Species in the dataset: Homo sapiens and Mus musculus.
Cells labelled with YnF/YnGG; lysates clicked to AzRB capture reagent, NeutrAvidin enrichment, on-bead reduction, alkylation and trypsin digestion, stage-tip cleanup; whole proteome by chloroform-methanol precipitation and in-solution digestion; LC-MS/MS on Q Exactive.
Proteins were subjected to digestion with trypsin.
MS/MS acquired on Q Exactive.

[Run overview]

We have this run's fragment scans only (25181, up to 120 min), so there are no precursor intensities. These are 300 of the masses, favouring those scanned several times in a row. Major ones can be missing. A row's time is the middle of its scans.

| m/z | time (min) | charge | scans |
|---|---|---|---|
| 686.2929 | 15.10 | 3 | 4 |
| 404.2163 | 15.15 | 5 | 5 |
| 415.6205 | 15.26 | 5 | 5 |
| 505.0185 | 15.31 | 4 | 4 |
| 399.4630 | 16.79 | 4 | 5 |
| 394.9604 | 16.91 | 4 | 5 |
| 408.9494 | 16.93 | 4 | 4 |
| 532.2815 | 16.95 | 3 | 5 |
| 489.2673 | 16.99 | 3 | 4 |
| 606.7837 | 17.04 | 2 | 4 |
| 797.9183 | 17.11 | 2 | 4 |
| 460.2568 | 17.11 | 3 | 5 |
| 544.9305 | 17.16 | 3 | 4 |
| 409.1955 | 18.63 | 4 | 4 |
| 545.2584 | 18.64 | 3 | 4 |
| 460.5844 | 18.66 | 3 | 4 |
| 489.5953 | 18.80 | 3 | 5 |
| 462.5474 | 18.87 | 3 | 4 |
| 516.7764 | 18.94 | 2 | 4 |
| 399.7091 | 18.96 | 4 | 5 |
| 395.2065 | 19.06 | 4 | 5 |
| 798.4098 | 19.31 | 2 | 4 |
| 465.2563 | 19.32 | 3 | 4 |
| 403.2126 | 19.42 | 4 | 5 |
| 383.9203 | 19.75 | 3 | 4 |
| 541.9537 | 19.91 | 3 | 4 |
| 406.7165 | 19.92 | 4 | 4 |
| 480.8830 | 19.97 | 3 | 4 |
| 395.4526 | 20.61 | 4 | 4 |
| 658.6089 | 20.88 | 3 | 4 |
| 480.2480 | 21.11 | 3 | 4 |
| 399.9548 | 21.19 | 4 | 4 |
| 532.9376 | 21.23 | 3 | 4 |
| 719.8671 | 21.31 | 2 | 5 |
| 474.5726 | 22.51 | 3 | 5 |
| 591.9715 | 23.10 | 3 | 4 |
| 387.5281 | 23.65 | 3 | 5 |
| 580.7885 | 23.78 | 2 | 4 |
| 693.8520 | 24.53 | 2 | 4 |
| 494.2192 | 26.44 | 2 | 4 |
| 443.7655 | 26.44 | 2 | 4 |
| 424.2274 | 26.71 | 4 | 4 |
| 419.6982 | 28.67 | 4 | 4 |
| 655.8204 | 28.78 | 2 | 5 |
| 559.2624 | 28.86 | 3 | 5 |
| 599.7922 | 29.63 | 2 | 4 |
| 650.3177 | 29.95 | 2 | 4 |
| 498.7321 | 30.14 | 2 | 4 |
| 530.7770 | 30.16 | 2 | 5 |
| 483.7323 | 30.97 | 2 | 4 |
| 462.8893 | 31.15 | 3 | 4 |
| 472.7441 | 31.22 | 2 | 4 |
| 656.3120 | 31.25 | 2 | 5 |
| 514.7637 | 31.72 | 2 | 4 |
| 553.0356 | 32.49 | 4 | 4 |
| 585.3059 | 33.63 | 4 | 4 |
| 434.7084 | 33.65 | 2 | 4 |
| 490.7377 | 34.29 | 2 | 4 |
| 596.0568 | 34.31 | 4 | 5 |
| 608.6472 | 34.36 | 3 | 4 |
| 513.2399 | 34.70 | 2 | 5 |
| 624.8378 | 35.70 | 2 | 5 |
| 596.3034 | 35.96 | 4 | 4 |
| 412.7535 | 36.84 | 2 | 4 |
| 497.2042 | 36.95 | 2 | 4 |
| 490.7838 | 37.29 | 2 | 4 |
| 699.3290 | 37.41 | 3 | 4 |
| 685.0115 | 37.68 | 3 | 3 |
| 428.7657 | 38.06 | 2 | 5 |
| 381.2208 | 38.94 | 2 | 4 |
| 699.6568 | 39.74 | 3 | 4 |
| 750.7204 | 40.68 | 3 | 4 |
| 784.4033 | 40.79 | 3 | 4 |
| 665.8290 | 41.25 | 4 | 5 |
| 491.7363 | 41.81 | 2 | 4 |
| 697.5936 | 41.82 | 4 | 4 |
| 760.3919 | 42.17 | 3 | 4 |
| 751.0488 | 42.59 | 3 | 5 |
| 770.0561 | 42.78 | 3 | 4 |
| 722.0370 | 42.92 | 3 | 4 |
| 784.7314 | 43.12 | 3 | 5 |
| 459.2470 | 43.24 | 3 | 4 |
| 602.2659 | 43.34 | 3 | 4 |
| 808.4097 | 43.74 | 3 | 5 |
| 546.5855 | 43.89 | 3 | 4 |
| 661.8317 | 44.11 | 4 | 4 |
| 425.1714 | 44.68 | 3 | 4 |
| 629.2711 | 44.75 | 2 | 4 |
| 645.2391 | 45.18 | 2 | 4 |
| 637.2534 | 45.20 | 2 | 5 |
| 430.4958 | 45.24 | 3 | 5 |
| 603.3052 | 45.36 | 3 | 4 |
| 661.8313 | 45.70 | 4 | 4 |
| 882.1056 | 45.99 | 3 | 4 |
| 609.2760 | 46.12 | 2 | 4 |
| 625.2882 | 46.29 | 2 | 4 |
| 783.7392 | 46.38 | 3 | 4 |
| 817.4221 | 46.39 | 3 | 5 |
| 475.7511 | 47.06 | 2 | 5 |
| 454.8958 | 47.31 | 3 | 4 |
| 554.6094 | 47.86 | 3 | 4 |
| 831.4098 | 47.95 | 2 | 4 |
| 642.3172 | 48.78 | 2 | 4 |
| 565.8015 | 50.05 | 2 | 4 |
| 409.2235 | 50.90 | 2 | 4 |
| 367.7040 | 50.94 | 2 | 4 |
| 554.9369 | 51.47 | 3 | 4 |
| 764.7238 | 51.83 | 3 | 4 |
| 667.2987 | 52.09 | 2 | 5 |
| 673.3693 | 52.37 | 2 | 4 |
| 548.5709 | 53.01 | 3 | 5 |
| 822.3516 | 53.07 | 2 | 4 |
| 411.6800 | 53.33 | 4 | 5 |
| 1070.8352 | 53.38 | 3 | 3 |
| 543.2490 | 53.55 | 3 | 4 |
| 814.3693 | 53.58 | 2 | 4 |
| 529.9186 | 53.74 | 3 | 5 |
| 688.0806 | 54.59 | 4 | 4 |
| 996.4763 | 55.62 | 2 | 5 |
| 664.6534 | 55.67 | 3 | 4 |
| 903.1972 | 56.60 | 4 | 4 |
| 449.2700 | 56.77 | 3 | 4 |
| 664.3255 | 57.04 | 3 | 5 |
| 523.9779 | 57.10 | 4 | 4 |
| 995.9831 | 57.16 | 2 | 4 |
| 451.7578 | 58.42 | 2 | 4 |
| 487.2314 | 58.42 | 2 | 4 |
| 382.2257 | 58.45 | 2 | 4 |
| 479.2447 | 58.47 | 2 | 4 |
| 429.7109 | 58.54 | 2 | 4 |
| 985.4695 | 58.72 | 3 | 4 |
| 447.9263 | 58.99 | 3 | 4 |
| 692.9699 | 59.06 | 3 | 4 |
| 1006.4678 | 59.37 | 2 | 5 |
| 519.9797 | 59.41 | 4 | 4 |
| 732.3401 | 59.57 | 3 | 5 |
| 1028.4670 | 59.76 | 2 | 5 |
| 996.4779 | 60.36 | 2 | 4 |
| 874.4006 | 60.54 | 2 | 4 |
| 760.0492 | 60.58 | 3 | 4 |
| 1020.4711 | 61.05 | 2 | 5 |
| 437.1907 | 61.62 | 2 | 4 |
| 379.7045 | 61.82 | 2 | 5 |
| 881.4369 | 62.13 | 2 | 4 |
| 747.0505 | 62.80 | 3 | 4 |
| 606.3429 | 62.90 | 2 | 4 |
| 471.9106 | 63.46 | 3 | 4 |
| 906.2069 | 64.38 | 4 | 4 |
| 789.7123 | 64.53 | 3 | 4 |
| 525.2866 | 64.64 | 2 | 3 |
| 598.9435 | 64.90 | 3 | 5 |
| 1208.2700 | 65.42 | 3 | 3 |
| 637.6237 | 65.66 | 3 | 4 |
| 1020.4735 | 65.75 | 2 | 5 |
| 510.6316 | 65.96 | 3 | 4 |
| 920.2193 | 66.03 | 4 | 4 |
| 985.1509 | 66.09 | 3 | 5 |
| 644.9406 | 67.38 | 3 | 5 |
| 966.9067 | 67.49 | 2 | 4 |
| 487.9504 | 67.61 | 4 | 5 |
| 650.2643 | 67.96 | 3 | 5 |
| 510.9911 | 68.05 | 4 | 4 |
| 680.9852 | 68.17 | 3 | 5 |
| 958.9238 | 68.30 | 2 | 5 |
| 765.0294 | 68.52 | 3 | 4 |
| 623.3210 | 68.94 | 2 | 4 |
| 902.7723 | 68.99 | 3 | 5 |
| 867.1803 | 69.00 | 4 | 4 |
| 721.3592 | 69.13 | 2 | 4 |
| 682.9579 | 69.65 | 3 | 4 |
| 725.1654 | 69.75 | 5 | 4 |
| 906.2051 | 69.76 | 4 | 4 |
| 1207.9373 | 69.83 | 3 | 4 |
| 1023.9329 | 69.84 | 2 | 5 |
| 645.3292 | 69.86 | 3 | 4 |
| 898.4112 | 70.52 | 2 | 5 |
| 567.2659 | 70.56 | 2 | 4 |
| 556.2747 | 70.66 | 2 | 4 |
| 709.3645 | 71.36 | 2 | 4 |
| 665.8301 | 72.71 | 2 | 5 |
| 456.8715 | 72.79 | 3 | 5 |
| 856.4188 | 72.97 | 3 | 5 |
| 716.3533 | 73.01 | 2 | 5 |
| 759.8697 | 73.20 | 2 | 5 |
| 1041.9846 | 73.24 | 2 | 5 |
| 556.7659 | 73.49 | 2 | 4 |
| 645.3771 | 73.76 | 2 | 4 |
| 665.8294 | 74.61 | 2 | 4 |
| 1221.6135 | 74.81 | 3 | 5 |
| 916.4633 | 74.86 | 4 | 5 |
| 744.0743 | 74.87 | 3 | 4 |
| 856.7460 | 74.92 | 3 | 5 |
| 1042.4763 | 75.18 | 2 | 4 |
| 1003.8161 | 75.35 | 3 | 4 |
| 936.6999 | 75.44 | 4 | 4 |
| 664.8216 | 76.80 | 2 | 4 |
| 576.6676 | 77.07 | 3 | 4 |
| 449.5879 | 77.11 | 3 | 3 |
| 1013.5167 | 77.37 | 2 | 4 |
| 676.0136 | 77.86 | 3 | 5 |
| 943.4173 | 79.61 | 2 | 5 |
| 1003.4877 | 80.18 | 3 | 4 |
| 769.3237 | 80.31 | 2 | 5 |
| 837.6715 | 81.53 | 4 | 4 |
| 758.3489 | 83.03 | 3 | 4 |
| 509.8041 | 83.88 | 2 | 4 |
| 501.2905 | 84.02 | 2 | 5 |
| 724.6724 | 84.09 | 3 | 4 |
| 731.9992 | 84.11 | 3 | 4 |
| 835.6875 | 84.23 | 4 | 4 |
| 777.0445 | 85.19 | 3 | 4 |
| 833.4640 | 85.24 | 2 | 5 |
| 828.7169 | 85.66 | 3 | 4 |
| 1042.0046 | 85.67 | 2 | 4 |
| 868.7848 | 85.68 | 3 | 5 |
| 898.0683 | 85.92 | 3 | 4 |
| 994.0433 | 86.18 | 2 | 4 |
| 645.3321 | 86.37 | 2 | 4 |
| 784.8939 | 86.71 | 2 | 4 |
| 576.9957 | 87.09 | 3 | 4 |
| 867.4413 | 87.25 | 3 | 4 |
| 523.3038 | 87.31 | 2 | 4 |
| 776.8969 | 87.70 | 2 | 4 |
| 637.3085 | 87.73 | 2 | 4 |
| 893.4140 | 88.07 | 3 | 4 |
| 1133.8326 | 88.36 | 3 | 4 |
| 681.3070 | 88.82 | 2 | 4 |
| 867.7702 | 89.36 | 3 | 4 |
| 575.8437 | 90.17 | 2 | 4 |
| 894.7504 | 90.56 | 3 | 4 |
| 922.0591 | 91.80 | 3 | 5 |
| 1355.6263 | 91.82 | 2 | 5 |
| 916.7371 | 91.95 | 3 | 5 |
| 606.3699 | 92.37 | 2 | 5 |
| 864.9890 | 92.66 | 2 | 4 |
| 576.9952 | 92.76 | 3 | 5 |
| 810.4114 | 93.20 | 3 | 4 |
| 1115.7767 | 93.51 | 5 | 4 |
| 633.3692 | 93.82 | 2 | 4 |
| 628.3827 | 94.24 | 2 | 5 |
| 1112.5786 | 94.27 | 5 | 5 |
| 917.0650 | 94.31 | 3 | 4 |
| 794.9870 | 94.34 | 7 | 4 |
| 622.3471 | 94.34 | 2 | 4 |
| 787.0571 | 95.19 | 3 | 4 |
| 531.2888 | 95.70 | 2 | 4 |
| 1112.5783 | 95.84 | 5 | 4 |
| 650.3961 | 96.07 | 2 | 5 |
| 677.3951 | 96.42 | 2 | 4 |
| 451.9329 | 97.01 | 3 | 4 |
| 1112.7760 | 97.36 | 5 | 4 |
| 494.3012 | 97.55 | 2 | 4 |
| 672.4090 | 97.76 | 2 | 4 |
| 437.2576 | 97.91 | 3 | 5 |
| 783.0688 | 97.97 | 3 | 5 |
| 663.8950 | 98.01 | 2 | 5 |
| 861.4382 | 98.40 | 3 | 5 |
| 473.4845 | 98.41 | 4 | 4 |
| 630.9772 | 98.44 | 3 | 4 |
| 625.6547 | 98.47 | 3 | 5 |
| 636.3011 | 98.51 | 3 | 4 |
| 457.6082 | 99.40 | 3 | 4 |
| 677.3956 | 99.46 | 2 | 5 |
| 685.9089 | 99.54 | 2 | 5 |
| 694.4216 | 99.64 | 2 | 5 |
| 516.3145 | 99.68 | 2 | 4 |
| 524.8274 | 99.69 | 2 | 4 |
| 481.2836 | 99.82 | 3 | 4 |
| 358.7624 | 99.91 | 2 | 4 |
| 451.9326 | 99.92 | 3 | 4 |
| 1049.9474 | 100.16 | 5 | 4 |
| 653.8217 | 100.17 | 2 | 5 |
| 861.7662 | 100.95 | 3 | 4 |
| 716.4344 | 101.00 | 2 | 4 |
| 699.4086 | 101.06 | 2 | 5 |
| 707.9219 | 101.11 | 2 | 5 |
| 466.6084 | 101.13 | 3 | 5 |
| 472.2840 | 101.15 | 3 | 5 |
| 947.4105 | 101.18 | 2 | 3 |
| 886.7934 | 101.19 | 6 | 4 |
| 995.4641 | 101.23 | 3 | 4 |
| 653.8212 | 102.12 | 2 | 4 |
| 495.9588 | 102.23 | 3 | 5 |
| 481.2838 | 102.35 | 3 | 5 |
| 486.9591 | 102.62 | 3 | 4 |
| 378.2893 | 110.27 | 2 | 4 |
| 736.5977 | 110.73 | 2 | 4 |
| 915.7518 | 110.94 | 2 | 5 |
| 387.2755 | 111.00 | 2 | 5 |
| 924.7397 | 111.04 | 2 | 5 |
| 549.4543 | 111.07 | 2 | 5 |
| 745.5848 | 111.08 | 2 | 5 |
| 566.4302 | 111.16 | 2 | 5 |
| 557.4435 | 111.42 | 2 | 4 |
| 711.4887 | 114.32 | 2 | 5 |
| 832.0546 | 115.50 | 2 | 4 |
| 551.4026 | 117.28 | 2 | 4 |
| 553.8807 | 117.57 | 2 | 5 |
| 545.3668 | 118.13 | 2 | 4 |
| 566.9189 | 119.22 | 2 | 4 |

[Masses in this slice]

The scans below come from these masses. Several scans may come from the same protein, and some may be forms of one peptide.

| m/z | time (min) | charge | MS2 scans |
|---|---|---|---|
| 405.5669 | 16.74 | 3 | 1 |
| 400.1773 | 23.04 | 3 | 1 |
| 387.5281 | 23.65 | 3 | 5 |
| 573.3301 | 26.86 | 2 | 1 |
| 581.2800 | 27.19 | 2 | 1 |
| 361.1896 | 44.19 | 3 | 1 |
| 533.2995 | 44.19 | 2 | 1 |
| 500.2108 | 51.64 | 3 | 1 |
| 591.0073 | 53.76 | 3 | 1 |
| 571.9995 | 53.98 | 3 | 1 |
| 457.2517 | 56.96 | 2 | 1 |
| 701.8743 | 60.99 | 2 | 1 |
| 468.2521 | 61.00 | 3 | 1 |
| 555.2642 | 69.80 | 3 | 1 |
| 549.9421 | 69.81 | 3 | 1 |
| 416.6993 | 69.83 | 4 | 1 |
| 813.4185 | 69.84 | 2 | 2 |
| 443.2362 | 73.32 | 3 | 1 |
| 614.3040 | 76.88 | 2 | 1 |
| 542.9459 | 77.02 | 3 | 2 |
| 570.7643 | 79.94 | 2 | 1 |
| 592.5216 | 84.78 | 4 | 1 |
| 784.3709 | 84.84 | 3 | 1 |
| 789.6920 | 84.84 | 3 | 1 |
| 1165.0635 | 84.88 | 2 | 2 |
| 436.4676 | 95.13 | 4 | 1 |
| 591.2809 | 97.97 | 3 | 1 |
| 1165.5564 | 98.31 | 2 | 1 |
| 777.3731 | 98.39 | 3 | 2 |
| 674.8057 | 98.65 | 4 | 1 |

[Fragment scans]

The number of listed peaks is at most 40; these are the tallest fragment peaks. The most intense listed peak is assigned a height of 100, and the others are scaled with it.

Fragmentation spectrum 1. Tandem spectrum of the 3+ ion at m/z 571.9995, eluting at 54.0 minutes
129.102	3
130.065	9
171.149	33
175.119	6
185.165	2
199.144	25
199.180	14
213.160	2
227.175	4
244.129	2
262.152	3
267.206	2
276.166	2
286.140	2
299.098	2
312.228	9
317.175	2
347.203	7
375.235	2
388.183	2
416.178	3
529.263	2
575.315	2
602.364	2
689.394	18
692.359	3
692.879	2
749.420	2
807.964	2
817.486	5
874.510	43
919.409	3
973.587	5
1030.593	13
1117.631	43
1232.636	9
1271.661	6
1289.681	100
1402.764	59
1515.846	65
Assigned peaks: 175.12: y1, 262.15: y2, 375.24: y3, 602.36: y5, 689.39: y6, 817.49: y7, 874.51: y8, 973.59: y9, 1030.59: y10, 1117.63: y11, 1289.68: y13, 1402.76: y14, 1515.85: y15, 807.96: y16++, 199.14: b2, 312.23: b3, 1271.66: y13-H2O, 692.88: y14-H2O++, 749.42: y15-H2O++, 171.15: a2, 185.17: internal VL-CO, 199.18: internal LI-CO, 213.16: internal VL, 227.18: internal LI, 244.13: internal SGV, 286.14: internal IGD
Peptide call: VVLIGDSGVGKSNLLSR
Posterior probability: 99%
Protein: Ras-related protein Rab-11B (RAB11B, Q15907) (or a close relative)

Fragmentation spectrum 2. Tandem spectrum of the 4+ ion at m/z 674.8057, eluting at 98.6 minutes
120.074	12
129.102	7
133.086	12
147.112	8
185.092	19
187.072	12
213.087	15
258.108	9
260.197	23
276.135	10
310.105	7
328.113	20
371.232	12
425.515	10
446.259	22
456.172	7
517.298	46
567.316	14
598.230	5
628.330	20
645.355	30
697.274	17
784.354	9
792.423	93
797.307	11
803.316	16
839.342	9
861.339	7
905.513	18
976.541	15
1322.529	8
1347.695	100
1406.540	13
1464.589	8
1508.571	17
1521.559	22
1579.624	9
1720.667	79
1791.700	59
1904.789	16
Assigned peaks: 147.11: y1, 260.20: y2, 446.26: y4, 517.30: y5, 645.36: y6, 792.42: y7, 905.51: y8, 976.54: y9, 213.09: b2, 328.11: b3, 456.17: b5, 1406.54: b13, 1521.56: b14, 1720.67: b16, 1791.70: b17, 1904.79: b18, 129.10: y1-H2O, 371.23: y3-H2O, 628.33: y6-NH3, 784.35: y14-H2O++, 310.11: b3-H2O, 185.09: a2, 187.07: internal DA, 258.11: internal AGE, 276.14: internal FQ
Peptide call: DPDAGIDEAQVEQDAQALFQAGELK with a calcium ion in place of two protons (+37.947 Da) (unlocalised)
Posterior probability: 90%
Protein: Annexin A5 (ANXA5, P08758)

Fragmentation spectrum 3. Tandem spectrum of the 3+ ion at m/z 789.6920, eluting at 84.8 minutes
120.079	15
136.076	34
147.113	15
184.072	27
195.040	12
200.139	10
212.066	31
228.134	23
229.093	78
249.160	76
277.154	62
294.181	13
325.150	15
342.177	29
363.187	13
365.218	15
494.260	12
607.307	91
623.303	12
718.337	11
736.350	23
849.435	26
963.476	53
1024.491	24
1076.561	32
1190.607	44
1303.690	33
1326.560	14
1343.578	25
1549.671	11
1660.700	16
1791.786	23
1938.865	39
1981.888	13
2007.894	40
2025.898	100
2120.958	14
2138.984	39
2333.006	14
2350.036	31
Assigned peaks: none made
Peptide call: no peptide assigned

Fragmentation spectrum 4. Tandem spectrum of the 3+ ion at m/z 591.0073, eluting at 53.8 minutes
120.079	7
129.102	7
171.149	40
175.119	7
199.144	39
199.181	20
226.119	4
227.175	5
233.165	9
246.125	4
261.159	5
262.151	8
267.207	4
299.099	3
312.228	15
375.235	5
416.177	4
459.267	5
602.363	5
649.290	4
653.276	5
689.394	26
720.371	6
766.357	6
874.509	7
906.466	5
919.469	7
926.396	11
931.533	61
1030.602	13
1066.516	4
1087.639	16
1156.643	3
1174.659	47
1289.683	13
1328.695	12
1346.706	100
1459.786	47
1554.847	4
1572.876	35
Relative to scan 1, this peptide measures about 57.02 Da heavier. Recurring here: scan 1's b2, b3, y1, y2, y3, y5 and y6. Moved by the same mass: scan 1's y7 to 874.51, y8 to 931.53, y9 to 1030.60, y11 to 1174.66, y13 to 1346.71.
Assigned peaks: 175.12: y1, 262.15: y2, 375.24: y3, 602.36: y5, 689.39: y6, 874.51: y7, 931.53: y8, 1030.60: y9, 1174.66: y11, 1289.68: y12, 1346.71: y13, 1459.79: y14, 1572.88: y15, 199.14: b2, 312.23: b3, 1156.64: y11-H2O, 1328.70: y13-H2O, 1554.85: y15-H2O, 171.15: a2, 199.18: internal LI-CO, 227.18: internal LI
Peptide call: VVLIGDSGVGK[Carbamidomethyl]SNLLSR
Posterior probability: 90%
Protein: Ras-related protein Rab-11B (RAB11B, Q15907) (or a close relative)

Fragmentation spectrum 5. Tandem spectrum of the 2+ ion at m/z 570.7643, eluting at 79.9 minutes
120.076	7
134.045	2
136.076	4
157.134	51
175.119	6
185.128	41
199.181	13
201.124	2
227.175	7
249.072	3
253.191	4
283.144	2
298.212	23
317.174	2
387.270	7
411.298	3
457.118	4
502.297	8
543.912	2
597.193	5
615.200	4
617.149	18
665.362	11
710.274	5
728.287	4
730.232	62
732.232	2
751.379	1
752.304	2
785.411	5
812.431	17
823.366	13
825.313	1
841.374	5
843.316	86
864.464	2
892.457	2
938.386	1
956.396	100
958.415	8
Assigned peaks: 134.05: y1, 249.07: y2, 457.12: y4, 617.15: y5, 730.23: y6, 843.32: y7, 956.40: y8, 185.13: b2, 298.21: b3, 411.30: b4, 892.46: b8, 825.31: y7-H2O, 938.39: y8-H2O, 157.13: a2, 864.46: a8, 199.18: internal LL-CO, 227.18: internal LL
Peptide call: ALLLLC[Carbamidomethyl]GEDD, carrying a sodium ion in place of a proton (+21.982 Da) at an undetermined site
Posterior probability: 90%
Protein: Annexin A5 (ANXA5, P08758)

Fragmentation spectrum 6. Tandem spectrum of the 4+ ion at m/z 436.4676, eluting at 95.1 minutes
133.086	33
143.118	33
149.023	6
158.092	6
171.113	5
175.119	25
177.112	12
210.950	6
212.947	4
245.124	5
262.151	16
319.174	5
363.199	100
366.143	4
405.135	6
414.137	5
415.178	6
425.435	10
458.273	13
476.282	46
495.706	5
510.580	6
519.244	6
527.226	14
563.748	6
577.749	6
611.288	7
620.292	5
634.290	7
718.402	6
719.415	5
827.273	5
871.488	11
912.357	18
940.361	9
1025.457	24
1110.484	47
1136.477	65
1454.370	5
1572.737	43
Assigned peaks: 175.12: y1, 262.15: y2, 363.20: y3, 476.28: y4, 1572.74: y14, 171.11: b2, 827.27: b8, 940.36: b9, 158.09: y1-NH3, 245.12: y2-NH3, 458.27: y4-H2O, 1136.48: b11-H2O, 143.12: a2, 912.36: a9
Peptide call: GLGTDEESILTLLTSR, carrying a calcium ion in place of two protons (+37.947 Da) at an undetermined site
Posterior probability: 40%
Protein: Annexin A5 (ANXA5, P08758), if the peptide is right

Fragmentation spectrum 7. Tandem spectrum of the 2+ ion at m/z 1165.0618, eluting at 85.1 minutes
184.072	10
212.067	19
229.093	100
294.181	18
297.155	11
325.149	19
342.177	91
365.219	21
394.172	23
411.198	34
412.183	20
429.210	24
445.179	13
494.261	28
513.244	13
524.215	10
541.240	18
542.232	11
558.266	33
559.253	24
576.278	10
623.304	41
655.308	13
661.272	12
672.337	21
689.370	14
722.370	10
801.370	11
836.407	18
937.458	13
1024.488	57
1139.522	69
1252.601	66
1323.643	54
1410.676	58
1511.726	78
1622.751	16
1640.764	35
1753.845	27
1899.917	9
Assigned peaks: 294.18: y2, 365.22: y3, 494.26: y4, 623.30: y5, 722.37: y6, 836.41: y7, 937.46: y8, 1024.49: y9, 1139.52: y10, 1252.60: y11, 1323.64: y12, 1410.68: y13, 1511.73: y14, 1640.76: y15, 1753.85: y16, 229.09: b2, 342.18: b3, 429.21: b4, 576.28: b5, 1622.75: y15-H2O, 212.07: b2-NH3, 325.15: b3-NH3, 411.20: b4-H2O, 412.18: b4-NH3, 558.27: b5-H2O, 559.25: b5-NH3, 672.34: b6-NH3, 801.37: b7-NH3
Peptide call: NNLSFIETSALDSTNVEEAFK
Posterior probability: 99%
Protein: Ras-related protein Rab-11B (RAB11B, Q15907)

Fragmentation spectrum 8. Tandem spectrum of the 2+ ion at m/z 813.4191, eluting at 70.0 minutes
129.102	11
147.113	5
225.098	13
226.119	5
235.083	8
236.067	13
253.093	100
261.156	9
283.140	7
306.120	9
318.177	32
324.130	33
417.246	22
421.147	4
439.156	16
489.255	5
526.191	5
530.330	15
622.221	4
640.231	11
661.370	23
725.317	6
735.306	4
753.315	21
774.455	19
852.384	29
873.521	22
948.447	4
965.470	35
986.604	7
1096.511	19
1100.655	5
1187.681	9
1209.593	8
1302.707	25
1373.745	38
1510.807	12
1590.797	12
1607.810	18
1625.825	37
Assigned peaks: 147.11: y1, 261.16: y2, 318.18: y3, 417.25: y4, 530.33: y5, 661.37: y6, 774.46: y7, 873.52: y8, 986.60: y9, 1100.66: y10, 1187.68: y11, 1302.71: y12, 1373.75: y13, 1510.81: y14, 253.09: b2, 324.13: b3, 439.16: b4, 526.19: b5, 640.23: b6, 753.32: b7, 852.38: b8, 965.47: b9, 1096.51: b10, 1209.59: b11, 129.10: y1-H2O, 235.08: b2-H2O, 306.12: b3-H2O, 421.15: b4-H2O, 622.22: b6-H2O, 735.31: b7-H2O, 948.45: b9-NH3, 225.10: a2, 725.32: a7, 1625.83: parent
Peptide call: DHADSNIVIMLVGNK
Posterior probability: 99%
Protein: Ras-related protein Rab-11B (RAB11B, Q15907) (or a close relative)

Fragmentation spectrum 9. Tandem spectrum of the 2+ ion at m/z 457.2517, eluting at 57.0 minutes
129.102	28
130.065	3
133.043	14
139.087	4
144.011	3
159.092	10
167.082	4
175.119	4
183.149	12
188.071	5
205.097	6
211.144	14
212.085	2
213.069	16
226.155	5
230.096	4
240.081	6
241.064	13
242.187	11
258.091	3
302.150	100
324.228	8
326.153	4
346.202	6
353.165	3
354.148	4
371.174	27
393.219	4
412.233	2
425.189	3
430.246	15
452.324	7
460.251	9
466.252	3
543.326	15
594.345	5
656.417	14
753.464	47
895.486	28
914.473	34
Assigned peaks: 205.10: y1, 302.15: y2, 430.25: y3, 543.33: y4, 656.42: y5, 753.46: y6, 258.09: b2, 371.17: b3, 412.23: y3-H2O, 240.08: b2-H2O, 353.17: b3-H2O, 466.25: b4-H2O, 594.35: b5-H2O, 346.20: b6-H2O++, 133.04: a1, 230.10: a2, 183.15: internal PL-CO, 211.14: internal PL, 226.16: internal KP, 242.19: internal LK, 324.23: internal PLL, 452.32: internal PLLK, 159.09: W immonium
Peptide call: C[Carbamidomethyl]PLLKPW
Posterior probability: 99%
Protein: Fructose-bisphosphate aldolase A (ALDOA, P04075)

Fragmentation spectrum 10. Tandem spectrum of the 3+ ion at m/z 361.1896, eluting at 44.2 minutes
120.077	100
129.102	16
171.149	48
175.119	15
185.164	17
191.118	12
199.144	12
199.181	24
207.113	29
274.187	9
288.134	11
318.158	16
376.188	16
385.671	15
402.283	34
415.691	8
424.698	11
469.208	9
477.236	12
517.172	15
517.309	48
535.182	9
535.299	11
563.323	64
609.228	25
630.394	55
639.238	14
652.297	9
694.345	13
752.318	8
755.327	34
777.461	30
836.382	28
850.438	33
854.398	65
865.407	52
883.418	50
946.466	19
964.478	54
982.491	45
Assigned peaks: none made
Peptide call: no confident match

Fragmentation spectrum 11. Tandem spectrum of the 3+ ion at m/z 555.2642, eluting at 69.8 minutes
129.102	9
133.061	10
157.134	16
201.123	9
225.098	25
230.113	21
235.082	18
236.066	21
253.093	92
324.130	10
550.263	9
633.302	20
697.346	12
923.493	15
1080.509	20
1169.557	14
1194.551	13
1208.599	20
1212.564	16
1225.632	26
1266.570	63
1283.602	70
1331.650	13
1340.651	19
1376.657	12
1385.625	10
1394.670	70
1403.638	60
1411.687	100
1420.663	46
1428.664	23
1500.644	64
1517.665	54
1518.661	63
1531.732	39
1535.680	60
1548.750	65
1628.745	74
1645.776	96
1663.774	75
Assigned peaks: none made
Peptide call: unassigned

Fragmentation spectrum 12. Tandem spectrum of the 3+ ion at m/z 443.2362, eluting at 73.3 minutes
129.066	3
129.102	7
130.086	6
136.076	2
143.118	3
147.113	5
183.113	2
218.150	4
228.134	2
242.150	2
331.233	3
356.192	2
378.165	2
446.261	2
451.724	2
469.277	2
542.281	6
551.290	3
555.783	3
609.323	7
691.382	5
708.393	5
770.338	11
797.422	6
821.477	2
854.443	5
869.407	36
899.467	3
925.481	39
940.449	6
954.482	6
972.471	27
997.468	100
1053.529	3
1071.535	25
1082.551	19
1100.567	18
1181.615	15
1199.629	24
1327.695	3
Assigned peaks: none made
Peptide call: unknown

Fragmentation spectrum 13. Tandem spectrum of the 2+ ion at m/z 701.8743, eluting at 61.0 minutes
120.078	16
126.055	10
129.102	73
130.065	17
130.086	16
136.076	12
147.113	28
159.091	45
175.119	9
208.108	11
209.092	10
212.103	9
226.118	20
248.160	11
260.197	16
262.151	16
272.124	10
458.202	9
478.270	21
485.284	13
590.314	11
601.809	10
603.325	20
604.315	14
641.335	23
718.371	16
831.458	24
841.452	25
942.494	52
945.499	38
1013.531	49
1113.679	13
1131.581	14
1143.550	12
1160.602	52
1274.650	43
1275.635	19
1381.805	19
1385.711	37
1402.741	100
Assigned peaks: 147.11: y1, 260.20: y2, 478.27: y4, 641.34: y5, 841.45: y7, 942.49: y8, 1013.53: y9, 1160.60: y10, 1274.65: y11, 1143.55: b10, 129.10: y1-H2O, 130.09: y1-NH3, 226.12: b2-NH3, 1402.74: parent, 120.08: F immonium, 136.08: Y immonium
Peptide call: KNFATSLYSMIK
Posterior probability: 99%
Protein: Annexin A5 (ANXA5, P08758)

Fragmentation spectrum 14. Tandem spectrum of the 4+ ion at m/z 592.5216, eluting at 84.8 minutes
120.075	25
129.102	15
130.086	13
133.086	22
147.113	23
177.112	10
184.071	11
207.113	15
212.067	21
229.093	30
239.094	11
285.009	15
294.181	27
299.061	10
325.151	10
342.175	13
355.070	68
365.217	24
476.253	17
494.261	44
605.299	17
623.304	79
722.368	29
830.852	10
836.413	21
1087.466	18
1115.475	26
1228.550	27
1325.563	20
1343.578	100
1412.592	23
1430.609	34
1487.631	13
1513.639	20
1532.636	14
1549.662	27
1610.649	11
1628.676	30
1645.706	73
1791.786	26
Assigned peaks: none made
Peptide call: unassigned

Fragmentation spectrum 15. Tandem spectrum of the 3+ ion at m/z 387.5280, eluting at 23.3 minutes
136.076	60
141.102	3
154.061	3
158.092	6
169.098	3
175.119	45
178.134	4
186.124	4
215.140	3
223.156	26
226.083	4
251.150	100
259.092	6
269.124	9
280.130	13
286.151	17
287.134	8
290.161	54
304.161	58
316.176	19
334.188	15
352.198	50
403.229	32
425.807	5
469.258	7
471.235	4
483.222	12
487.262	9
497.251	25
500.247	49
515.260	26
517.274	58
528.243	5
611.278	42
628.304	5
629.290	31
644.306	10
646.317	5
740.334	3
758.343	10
Assigned peaks: 175.12: y1, 304.16: y2, 403.23: y3, 517.27: y4, 646.32: y5, 251.15: b2, 352.20: b3, 515.26: b4, 644.31: b5, 758.34: b6, 158.09: y1-NH3, 286.15: y2-H2O, 287.13: y2-NH3, 500.25: y4-NH3, 628.30: y5-H2O, 629.29: y5-NH3, 334.19: b3-H2O, 497.25: b4-H2O, 740.33: b6-H2O, 223.16: a2, 215.14: internal LT, 136.08: Y immonium
Peptide call: HLTYENVER
Posterior probability: 99%
Protein: Ras-related protein Rab-11B (RAB11B, Q15907) (or a close relative)

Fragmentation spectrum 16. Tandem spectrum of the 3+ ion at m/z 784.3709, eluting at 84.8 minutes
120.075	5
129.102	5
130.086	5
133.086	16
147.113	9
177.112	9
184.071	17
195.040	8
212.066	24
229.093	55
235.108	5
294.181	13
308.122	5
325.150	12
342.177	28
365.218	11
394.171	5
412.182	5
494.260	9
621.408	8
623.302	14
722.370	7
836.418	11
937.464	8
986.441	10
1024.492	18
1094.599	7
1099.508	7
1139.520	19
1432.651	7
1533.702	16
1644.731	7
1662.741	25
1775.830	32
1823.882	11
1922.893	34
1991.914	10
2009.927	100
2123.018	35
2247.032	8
Assigned peaks: none made
Peptide call: unassigned

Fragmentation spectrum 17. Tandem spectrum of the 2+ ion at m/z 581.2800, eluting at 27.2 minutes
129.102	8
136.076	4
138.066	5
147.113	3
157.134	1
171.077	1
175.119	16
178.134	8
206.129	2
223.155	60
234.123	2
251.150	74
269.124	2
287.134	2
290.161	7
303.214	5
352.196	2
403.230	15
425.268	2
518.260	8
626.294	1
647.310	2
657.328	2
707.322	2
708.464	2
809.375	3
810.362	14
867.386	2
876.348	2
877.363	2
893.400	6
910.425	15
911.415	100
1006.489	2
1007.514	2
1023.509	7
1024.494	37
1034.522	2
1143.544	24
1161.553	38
Against scan 15, the neutral mass is about 0.98 Da heavier. The peaks in common include scan 15's b2, b3, y1 and y3. Shifted by that mass: scan 15's y4 to 518.26.
Assigned peaks: 175.12: y1, 403.23: y3, 518.26: y4, 810.36: y6, 911.42: y7, 1024.49: y8, 251.15: b2, 352.20: b3, 287.13: y2-NH3, 893.40: y7-H2O, 1006.49: y8-H2O, 626.29: b5-H2O, 223.16: a2, 1161.55: parent, 136.08: Y immonium
Peptide call: HLTYEN[Deamidated]VER
Posterior probability: 99%
Protein: Ras-related protein Rab-11B (RAB11B, Q15907) (or a close relative)

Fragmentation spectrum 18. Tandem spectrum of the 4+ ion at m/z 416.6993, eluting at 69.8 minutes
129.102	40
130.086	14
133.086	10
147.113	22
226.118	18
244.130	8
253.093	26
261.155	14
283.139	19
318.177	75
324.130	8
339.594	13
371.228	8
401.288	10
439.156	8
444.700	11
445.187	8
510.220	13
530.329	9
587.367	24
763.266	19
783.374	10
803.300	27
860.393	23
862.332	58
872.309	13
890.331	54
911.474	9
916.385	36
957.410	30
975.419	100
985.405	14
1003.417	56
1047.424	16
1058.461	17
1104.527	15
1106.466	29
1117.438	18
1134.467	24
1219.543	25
Against scan 8, this peptide measures about 37.94 Da heavier. Recurring here: scan 8's b2, b3, y1, y2, y3 and y5. Moved by the same mass: that scan's b8 to 890.33, b9 to 1003.42, b10 to 1134.47.
Assigned peaks: 147.11: y1, 261.16: y2, 318.18: y3, 530.33: y5, 253.09: b2, 324.13: b3, 339.59: b6++, 890.33: b8, 1003.42: b9, 1134.47: b10, 129.10: y1-H2O, 130.09: y1-NH3, 244.13: y2-NH3, 985.41: b9-H2O, 1117.44: b10-NH3, 862.33: a8, 975.42: a9, 1106.47: a10
Peptide call: DHADSNIVIMLVGNK, carrying a calcium ion in place of two protons (+37.947 Da) at an undetermined site
Posterior probability: 90%
Protein: Ras-related protein Rab-11B (RAB11B, Q15907) (or a close relative)

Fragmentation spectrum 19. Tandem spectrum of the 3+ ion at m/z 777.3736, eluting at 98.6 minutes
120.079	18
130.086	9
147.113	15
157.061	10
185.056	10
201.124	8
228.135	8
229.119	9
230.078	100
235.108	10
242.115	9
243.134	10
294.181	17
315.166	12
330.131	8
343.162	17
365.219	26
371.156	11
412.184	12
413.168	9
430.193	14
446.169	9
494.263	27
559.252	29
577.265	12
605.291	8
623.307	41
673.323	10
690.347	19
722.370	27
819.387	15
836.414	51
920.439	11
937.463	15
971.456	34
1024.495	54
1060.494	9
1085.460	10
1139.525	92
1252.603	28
Against scan 7, this peptide measures about 0.99 Da heavier. The peaks in common include that scan's y4, y5, y6, y7, y8, y9, y10 and y11. Moved by the same mass: scan 7's b2 to 230.08, b3 to 343.16, b4 to 430.19, b5 to 577.27.
Assigned peaks: 147.11: y1, 294.18: y2, 365.22: y3, 494.26: y4, 623.31: y5, 722.37: y6, 836.41: y7, 937.46: y8, 1024.50: y9, 1139.53: y10, 1252.60: y11, 230.08: b2, 343.16: b3, 430.19: b4, 577.27: b5, 690.35: b6, 819.39: b7, 920.44: b8, 130.09: y1-NH3, 605.29: y5-H2O, 412.18: b4-H2O, 413.17: b4-NH3, 559.25: b5-H2O, 673.32: b6-NH3, 1060.49: b10-H2O, 315.17: a3, 201.12: internal LS, 228.14: internal NL, 229.12: internal LD, 235.11: internal SF, 243.13: internal IE, 330.13: internal EEA, 120.08: F immonium
Peptide call: N[Deamidated]NLSFIETSALDSTNVEEAFK
Posterior probability: 65%
Lower-ranked matches: NN[Deamidated]LSFIETSALDSTNVEEAFK, 35%
Localization is not certain.
Protein: Ras-related protein Rab-11B (RAB11B, Q15907)

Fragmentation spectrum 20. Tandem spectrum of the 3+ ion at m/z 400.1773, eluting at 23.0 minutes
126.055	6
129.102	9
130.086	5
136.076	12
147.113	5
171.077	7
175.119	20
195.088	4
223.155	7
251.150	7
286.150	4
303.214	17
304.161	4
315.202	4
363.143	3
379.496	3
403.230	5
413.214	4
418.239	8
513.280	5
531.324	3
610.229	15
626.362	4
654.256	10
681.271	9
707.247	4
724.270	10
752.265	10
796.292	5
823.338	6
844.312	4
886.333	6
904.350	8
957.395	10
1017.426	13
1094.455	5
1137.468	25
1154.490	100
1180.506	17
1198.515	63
Assigned peaks: 175.12: y1, 304.16: y2, 403.23: y3, 251.15: b2, 796.29: b6, 286.15: y2-H2O, 223.16: a2, 1198.52: parent, 136.08: Y immonium
Peptide call: HLTYENVER plus a calcium ion in place of two protons (+37.947 Da), site not determined
Posterior probability: 40%
Protein: Ras-related protein Rab-11B (RAB11B, Q15907) (or a close relative), if the peptide is right

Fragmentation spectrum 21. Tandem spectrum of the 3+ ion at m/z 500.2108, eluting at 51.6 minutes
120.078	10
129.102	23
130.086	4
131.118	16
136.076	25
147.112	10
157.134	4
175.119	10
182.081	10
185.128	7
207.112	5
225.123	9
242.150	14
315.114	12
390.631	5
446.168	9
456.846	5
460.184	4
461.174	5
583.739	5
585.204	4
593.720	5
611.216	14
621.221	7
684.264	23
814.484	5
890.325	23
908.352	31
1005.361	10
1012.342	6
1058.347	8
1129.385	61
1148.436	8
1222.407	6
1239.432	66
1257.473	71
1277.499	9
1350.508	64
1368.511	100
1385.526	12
Assigned peaks: 147.11: y1, 908.35: y7, 593.72: y9++, 1257.47: y10, 1385.53: y11, 242.15: b2, 129.10: y1-H2O, 130.09: y1-NH3, 890.33: y7-H2O, 446.17: y7-NH3++, 1005.36: y8-H2O, 585.20: y9-NH3++, 1368.51: y11-NH3, 684.26: y11-H2O++, 225.12: b2-NH3, 136.08: Y immonium
Peptide call: IQAYDYLEC[Carbamidomethyl]SAK and a calcium ion in place of two protons (+37.947 Da), position not fixed by the fragments
Posterior probability: 40%
Protein: Rho-related GTP-binding protein RhoB (RHOB, P62745), if the peptide is right

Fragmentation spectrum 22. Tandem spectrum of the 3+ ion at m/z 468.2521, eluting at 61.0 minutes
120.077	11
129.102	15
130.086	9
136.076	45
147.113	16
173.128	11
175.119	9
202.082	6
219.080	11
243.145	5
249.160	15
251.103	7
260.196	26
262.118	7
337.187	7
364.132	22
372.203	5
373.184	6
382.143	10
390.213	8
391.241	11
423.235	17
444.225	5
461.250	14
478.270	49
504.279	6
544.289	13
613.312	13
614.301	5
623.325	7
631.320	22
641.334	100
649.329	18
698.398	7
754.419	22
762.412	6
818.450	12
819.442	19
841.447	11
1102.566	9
The same neutral mass as scan 13, at another charge and at about the same time. Recurring here: that scan's y1, y2, y4, y5 and y7.
Assigned peaks: 147.11: y1, 260.20: y2, 391.24: y3, 478.27: y4, 641.33: y5, 754.42: y6, 841.45: y7, 243.15: b2, 390.21: b3, 461.25: b4, 649.33: b6, 762.41: b7, 129.10: y1-H2O, 130.09: y1-NH3, 623.33: y5-H2O, 372.20: b3-H2O, 373.18: b3-NH3, 444.23: b4-NH3, 544.29: b5-H2O, 631.32: b6-H2O, 219.08: internal SM, 251.10: internal YS, 262.12: internal NF, 364.13: internal YSM-H2O, 382.14: internal YSM, 136.08: Y immonium
Peptide call: KNFATSLYSMIK
Posterior probability: 99%
Protein: Annexin A5 (ANXA5, P08758)

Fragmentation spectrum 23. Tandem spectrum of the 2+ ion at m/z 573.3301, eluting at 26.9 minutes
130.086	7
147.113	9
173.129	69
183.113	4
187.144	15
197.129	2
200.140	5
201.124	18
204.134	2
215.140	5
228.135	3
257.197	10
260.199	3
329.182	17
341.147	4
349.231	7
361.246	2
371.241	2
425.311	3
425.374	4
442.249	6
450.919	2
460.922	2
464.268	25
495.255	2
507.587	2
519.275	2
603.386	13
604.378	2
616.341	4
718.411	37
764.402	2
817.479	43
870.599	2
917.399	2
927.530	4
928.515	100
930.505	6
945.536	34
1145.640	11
Assigned peaks: 147.11: y1, 260.20: y2, 361.25: y3, 603.39: y5, 718.41: y6, 817.48: y7, 945.54: y8, 201.12: b2, 329.18: b3, 130.09: y1-NH3, 927.53: y8-H2O, 928.52: y8-NH3, 464.27: y8-H2O++, 183.11: b2-H2O, 173.13: a2, 187.14: internal TI-CO, 197.13: internal TI-H2O, 200.14: internal QV-CO, 215.14: internal TI, 228.14: internal QV
Peptide call: SIQVDGK[Carbamidomethyl]TIK
Posterior probability: 75%
Protein: Ras-related protein Rab-11B (RAB11B, Q15907) (or a close relative), if the peptide is right

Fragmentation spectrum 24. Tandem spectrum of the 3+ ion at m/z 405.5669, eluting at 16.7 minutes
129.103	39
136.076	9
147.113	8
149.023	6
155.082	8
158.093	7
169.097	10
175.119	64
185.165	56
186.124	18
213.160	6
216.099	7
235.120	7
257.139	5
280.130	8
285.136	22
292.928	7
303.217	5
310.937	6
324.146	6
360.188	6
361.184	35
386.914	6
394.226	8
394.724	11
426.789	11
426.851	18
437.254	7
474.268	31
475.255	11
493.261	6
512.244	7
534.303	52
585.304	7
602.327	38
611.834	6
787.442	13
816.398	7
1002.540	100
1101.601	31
Assigned peaks: 175.12: y1, 361.18: y3, 474.27: y4, 602.33: y5, 787.44: y6, 394.23: y6++, 1002.54: y8, 1101.60: y9, 213.16: b2, 158.09: y1-NH3, 585.30: y5-NH3, 493.26: y8-NH3++, 185.17: a2, 216.10: internal SQ
Peptide call: IVSQK[Carbamidomethyl]QIADR
Posterior probability: 90%
Protein: Ras-related protein Rab-11B (RAB11B, Q15907)

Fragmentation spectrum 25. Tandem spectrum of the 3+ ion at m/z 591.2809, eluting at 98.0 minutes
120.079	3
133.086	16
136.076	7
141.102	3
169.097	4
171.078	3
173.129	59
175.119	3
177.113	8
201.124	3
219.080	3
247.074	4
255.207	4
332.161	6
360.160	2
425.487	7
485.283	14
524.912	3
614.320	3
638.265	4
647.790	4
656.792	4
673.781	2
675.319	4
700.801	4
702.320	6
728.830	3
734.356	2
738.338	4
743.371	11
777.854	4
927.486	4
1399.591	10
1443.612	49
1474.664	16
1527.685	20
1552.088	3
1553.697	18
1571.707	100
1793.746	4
Assigned peaks: none made
Peptide call: none found

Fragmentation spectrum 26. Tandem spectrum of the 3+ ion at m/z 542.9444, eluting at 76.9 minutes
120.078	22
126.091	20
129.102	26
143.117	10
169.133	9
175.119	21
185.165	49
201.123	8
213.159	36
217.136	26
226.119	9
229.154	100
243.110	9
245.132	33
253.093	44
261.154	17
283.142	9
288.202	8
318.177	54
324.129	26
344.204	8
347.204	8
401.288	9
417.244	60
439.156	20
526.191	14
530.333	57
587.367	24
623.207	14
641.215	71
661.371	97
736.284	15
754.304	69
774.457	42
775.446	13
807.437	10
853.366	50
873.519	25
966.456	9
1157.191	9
Against scan 8, this peptide measures about 0.99 Da heavier. The peaks in common include that scan's b5, y2, y3, y4, y5, y6, y7 and y8. Shifted by that mass: scan 8's b6 to 641.22, b7 to 754.30, b8 to 853.37, b9 to 966.46.
Assigned peaks: 261.15: y2, 318.18: y3, 417.24: y4, 530.33: y5, 661.37: y6, 774.46: y7, 873.52: y8, 253.09: b2, 324.13: b3, 439.16: b4, 526.19: b5, 641.22: b6, 754.30: b7, 853.37: b8, 966.46: b9, 129.10: y1-H2O, 623.21: b6-H2O, 736.28: b7-H2O, 185.17: internal IV-CO, 213.16: internal IV, 217.14: internal IM-CO, 245.13: internal IM
Peptide call: DHADSN[Deamidated]IVIMLVGNK
Posterior probability: 99%
Protein: Ras-related protein Rab-11B (RAB11B, Q15907) (or a close relative)

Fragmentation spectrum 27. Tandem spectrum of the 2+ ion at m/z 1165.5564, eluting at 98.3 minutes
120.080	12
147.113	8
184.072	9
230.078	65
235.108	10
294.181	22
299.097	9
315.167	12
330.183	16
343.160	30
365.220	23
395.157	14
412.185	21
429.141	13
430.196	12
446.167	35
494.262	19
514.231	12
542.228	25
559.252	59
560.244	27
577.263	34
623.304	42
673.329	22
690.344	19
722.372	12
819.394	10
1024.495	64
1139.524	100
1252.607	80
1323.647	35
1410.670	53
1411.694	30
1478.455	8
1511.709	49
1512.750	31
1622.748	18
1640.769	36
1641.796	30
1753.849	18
Against scan 7, this peptide measures about 0.99 Da heavier. Recurring here: that scan's y9, y10, y11, y12, y13, y14, y15 and y16. Moved by the same mass: scan 7's b2 to 230.08, b3 to 343.16, b4 to 430.20, b5 to 577.26.
Assigned peaks: 147.11: y1, 294.18: y2, 365.22: y3, 494.26: y4, 623.30: y5, 722.37: y6, 1024.50: y9, 1139.52: y10, 1252.61: y11, 1323.65: y12, 1410.67: y13, 1511.71: y14, 1640.77: y15, 1753.85: y16, 230.08: b2, 343.16: b3, 430.20: b4, 577.26: b5, 690.34: b6, 819.39: b7, 1622.75: y15-H2O, 412.19: b4-H2O, 559.25: b5-H2O, 673.33: b6-NH3, 315.17: a3, 235.11: internal SF, 120.08: F immonium
Peptide call: NN[Deamidated]LSFIETSALDSTNVEEAFK
Posterior probability: 60%
Lower-ranked matches: N[Deamidated]NLSFIETSALDSTNVEEAFK, 40%
Localization is not certain.
Protein: Ras-related protein Rab-11B (RAB11B, Q15907)

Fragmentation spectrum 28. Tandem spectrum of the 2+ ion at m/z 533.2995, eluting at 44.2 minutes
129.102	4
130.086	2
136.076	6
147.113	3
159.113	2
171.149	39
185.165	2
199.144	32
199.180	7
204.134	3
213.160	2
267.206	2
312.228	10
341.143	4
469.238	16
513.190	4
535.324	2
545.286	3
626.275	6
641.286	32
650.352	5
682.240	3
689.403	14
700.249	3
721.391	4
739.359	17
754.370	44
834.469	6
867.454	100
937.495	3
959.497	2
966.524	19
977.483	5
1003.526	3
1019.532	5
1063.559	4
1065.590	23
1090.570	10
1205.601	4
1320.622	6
Against scan 1, the neutral mass is about 648.39 Da lighter. The peaks in common include that scan's b2 and b3. Shifted by that mass: that scan's y13 to 641.29 (y7 here), y14 to 754.37 (y8 here), y15 to 867.45 (y9 here).
Assigned peaks: 147.11: y1, 204.13: y2, 641.29: y7, 754.37: y8, 867.45: y9, 966.52: y10, 199.14: b2, 312.23: b3, 129.10: y1-H2O, 130.09: y1-NH3, 171.15: a2, 1065.59: parent, 185.17: internal VL-CO, 213.16: internal VL
Peptide call: VVLIGDSGVGK, carrying a sodium ion in place of a proton (+21.982 Da) at an undetermined site
Posterior probability: 90%
Protein: Ras-related protein Rab-11B (RAB11B, Q15907) (or a close relative)

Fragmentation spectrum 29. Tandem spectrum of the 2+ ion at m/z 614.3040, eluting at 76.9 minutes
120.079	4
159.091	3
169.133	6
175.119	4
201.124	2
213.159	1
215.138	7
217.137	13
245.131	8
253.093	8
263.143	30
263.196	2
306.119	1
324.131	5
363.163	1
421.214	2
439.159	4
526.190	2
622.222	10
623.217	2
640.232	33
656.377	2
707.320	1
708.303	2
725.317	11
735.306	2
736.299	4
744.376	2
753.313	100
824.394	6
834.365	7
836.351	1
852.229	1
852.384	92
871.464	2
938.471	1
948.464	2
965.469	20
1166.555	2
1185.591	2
Relative to scan 8, the neutral mass is about 398.23 Da lighter. Recurring here: scan 8's b2, b3, b4, b5, b6, b7, b8 and b9. Shifted by that mass: scan 8's y6 to 263.14 (y2 here).
Assigned peaks: 263.14: y2, 253.09: b2, 324.13: b3, 439.16: b4, 526.19: b5, 640.23: b6, 753.31: b7, 852.38: b8, 965.47: b9, 245.13: y2-H2O, 306.12: b3-H2O, 622.22: b6-H2O, 735.31: b7-H2O, 725.32: a7, 824.39: a8, 213.16: internal IV
Peptide call: DHADSNIVIML
Posterior probability: 99%
Protein: Ras-related protein Rab-11B (RAB11B, Q15907) (or a close relative)

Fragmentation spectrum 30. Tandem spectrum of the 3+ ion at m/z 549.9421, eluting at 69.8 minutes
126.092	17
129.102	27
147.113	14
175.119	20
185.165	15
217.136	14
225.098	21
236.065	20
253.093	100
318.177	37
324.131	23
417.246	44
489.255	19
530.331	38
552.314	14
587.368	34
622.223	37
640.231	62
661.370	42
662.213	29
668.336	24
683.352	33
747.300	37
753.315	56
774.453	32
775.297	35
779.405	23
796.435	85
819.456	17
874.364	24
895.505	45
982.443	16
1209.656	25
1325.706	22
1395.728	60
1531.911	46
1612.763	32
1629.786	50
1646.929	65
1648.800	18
Assigned peaks: none made
Peptide call: no peptide assigned

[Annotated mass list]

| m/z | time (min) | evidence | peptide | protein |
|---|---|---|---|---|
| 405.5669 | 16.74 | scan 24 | IVSQK[Carbamidomethyl]QIADR | RAB11B |
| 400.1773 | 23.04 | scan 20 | HLTYENVER with a calcium ion in place of two protons (+37.947 Da); the site is not settled (only a guess) | RAB11B (or a close relative), if the peptide is right |
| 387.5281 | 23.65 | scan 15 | HLTYENVER | RAB11B (or a close relative) |
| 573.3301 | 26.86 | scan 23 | SIQVDGK[Carbamidomethyl]TIK (uncertain) | RAB11B (or a close relative), if the peptide is right |
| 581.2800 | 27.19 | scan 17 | HLTYEN[Deamidated]VER | RAB11B (or a close relative) |
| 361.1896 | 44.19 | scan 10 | unknown | - |
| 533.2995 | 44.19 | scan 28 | VVLIGDSGVGK plus a sodium ion in place of a proton (+21.982 Da), site not determined | RAB11B (or a close relative) |
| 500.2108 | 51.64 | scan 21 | IQAYDYLEC[Carbamidomethyl]SAK with a calcium ion in place of two protons (+37.947 Da); the site is not settled (only a guess) | RHOB, if the peptide is right |
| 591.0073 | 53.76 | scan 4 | VVLIGDSGVGK[Carbamidomethyl]SNLLSR | RAB11B (or a close relative) |
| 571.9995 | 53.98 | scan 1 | VVLIGDSGVGKSNLLSR | RAB11B (or a close relative) |
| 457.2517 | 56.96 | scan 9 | C[Carbamidomethyl]PLLKPW | ALDOA |
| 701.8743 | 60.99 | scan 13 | KNFATSLYSMIK | ANXA5 |
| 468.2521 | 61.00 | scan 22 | KNFATSLYSMIK | ANXA5 |
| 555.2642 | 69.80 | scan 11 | unknown | - |
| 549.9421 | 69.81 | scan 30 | unknown | - |
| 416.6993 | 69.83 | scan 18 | DHADSNIVIMLVGNK and a calcium ion in place of two protons (+37.947 Da), position not fixed by the fragments | RAB11B (or a close relative) |
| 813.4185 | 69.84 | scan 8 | DHADSNIVIMLVGNK | RAB11B (or a close relative) |
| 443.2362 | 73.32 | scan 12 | unknown | - |
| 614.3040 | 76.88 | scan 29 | DHADSNIVIML | RAB11B (or a close relative) |
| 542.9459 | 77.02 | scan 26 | DHADSN[Deamidated]IVIMLVGNK | RAB11B (or a close relative) |
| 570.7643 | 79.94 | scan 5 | ALLLLC[Carbamidomethyl]GEDD plus a sodium ion in place of a proton (+21.982 Da), site not determined | ANXA5 |
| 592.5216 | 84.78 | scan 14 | unknown | - |
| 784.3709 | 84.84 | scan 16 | unknown | - |
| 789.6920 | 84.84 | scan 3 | unknown | - |
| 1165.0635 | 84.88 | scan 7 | NNLSFIETSALDSTNVEEAFK | RAB11B |
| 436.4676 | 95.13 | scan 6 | GLGTDEESILTLLTSR, carrying a calcium ion in place of two protons (+37.947 Da) at an undetermined site (only a guess) | ANXA5, if the peptide is right |
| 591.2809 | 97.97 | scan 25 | unknown | - |
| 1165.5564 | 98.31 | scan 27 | NN[Deamidated]LSFIETSALDSTNVEEAFK (site uncertain) | RAB11B |
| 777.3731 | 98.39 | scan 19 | N[Deamidated]NLSFIETSALDSTNVEEAFK (site uncertain) | RAB11B |
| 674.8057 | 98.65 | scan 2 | DPDAGIDEAQVEQDAQALFQAGELK, carrying a calcium ion in place of two protons (+37.947 Da) at an undetermined site | ANXA5 |

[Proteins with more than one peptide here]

- Scans 1, 4, 7, 8, 15, 17, 18, 19, 24, 26, 27, 28 and 29: 7 peptides of Ras-related protein Rab-11B (RAB11B, Q15907). These scans cover residues 14-30, 96-104, 111-125, 146-166 and 175-184 of its 218 residues. 5 of the peptides could also come from a close relative. Scans 20 and 23 may belong here too.
- Scans 2, 5, 13 and 22: 3 peptides of Annexin A5 (ANXA5, P08758). These scans cover residues 162-186, 290-301 and 311-320 of its 320 residues. Scan 6 may belong here too.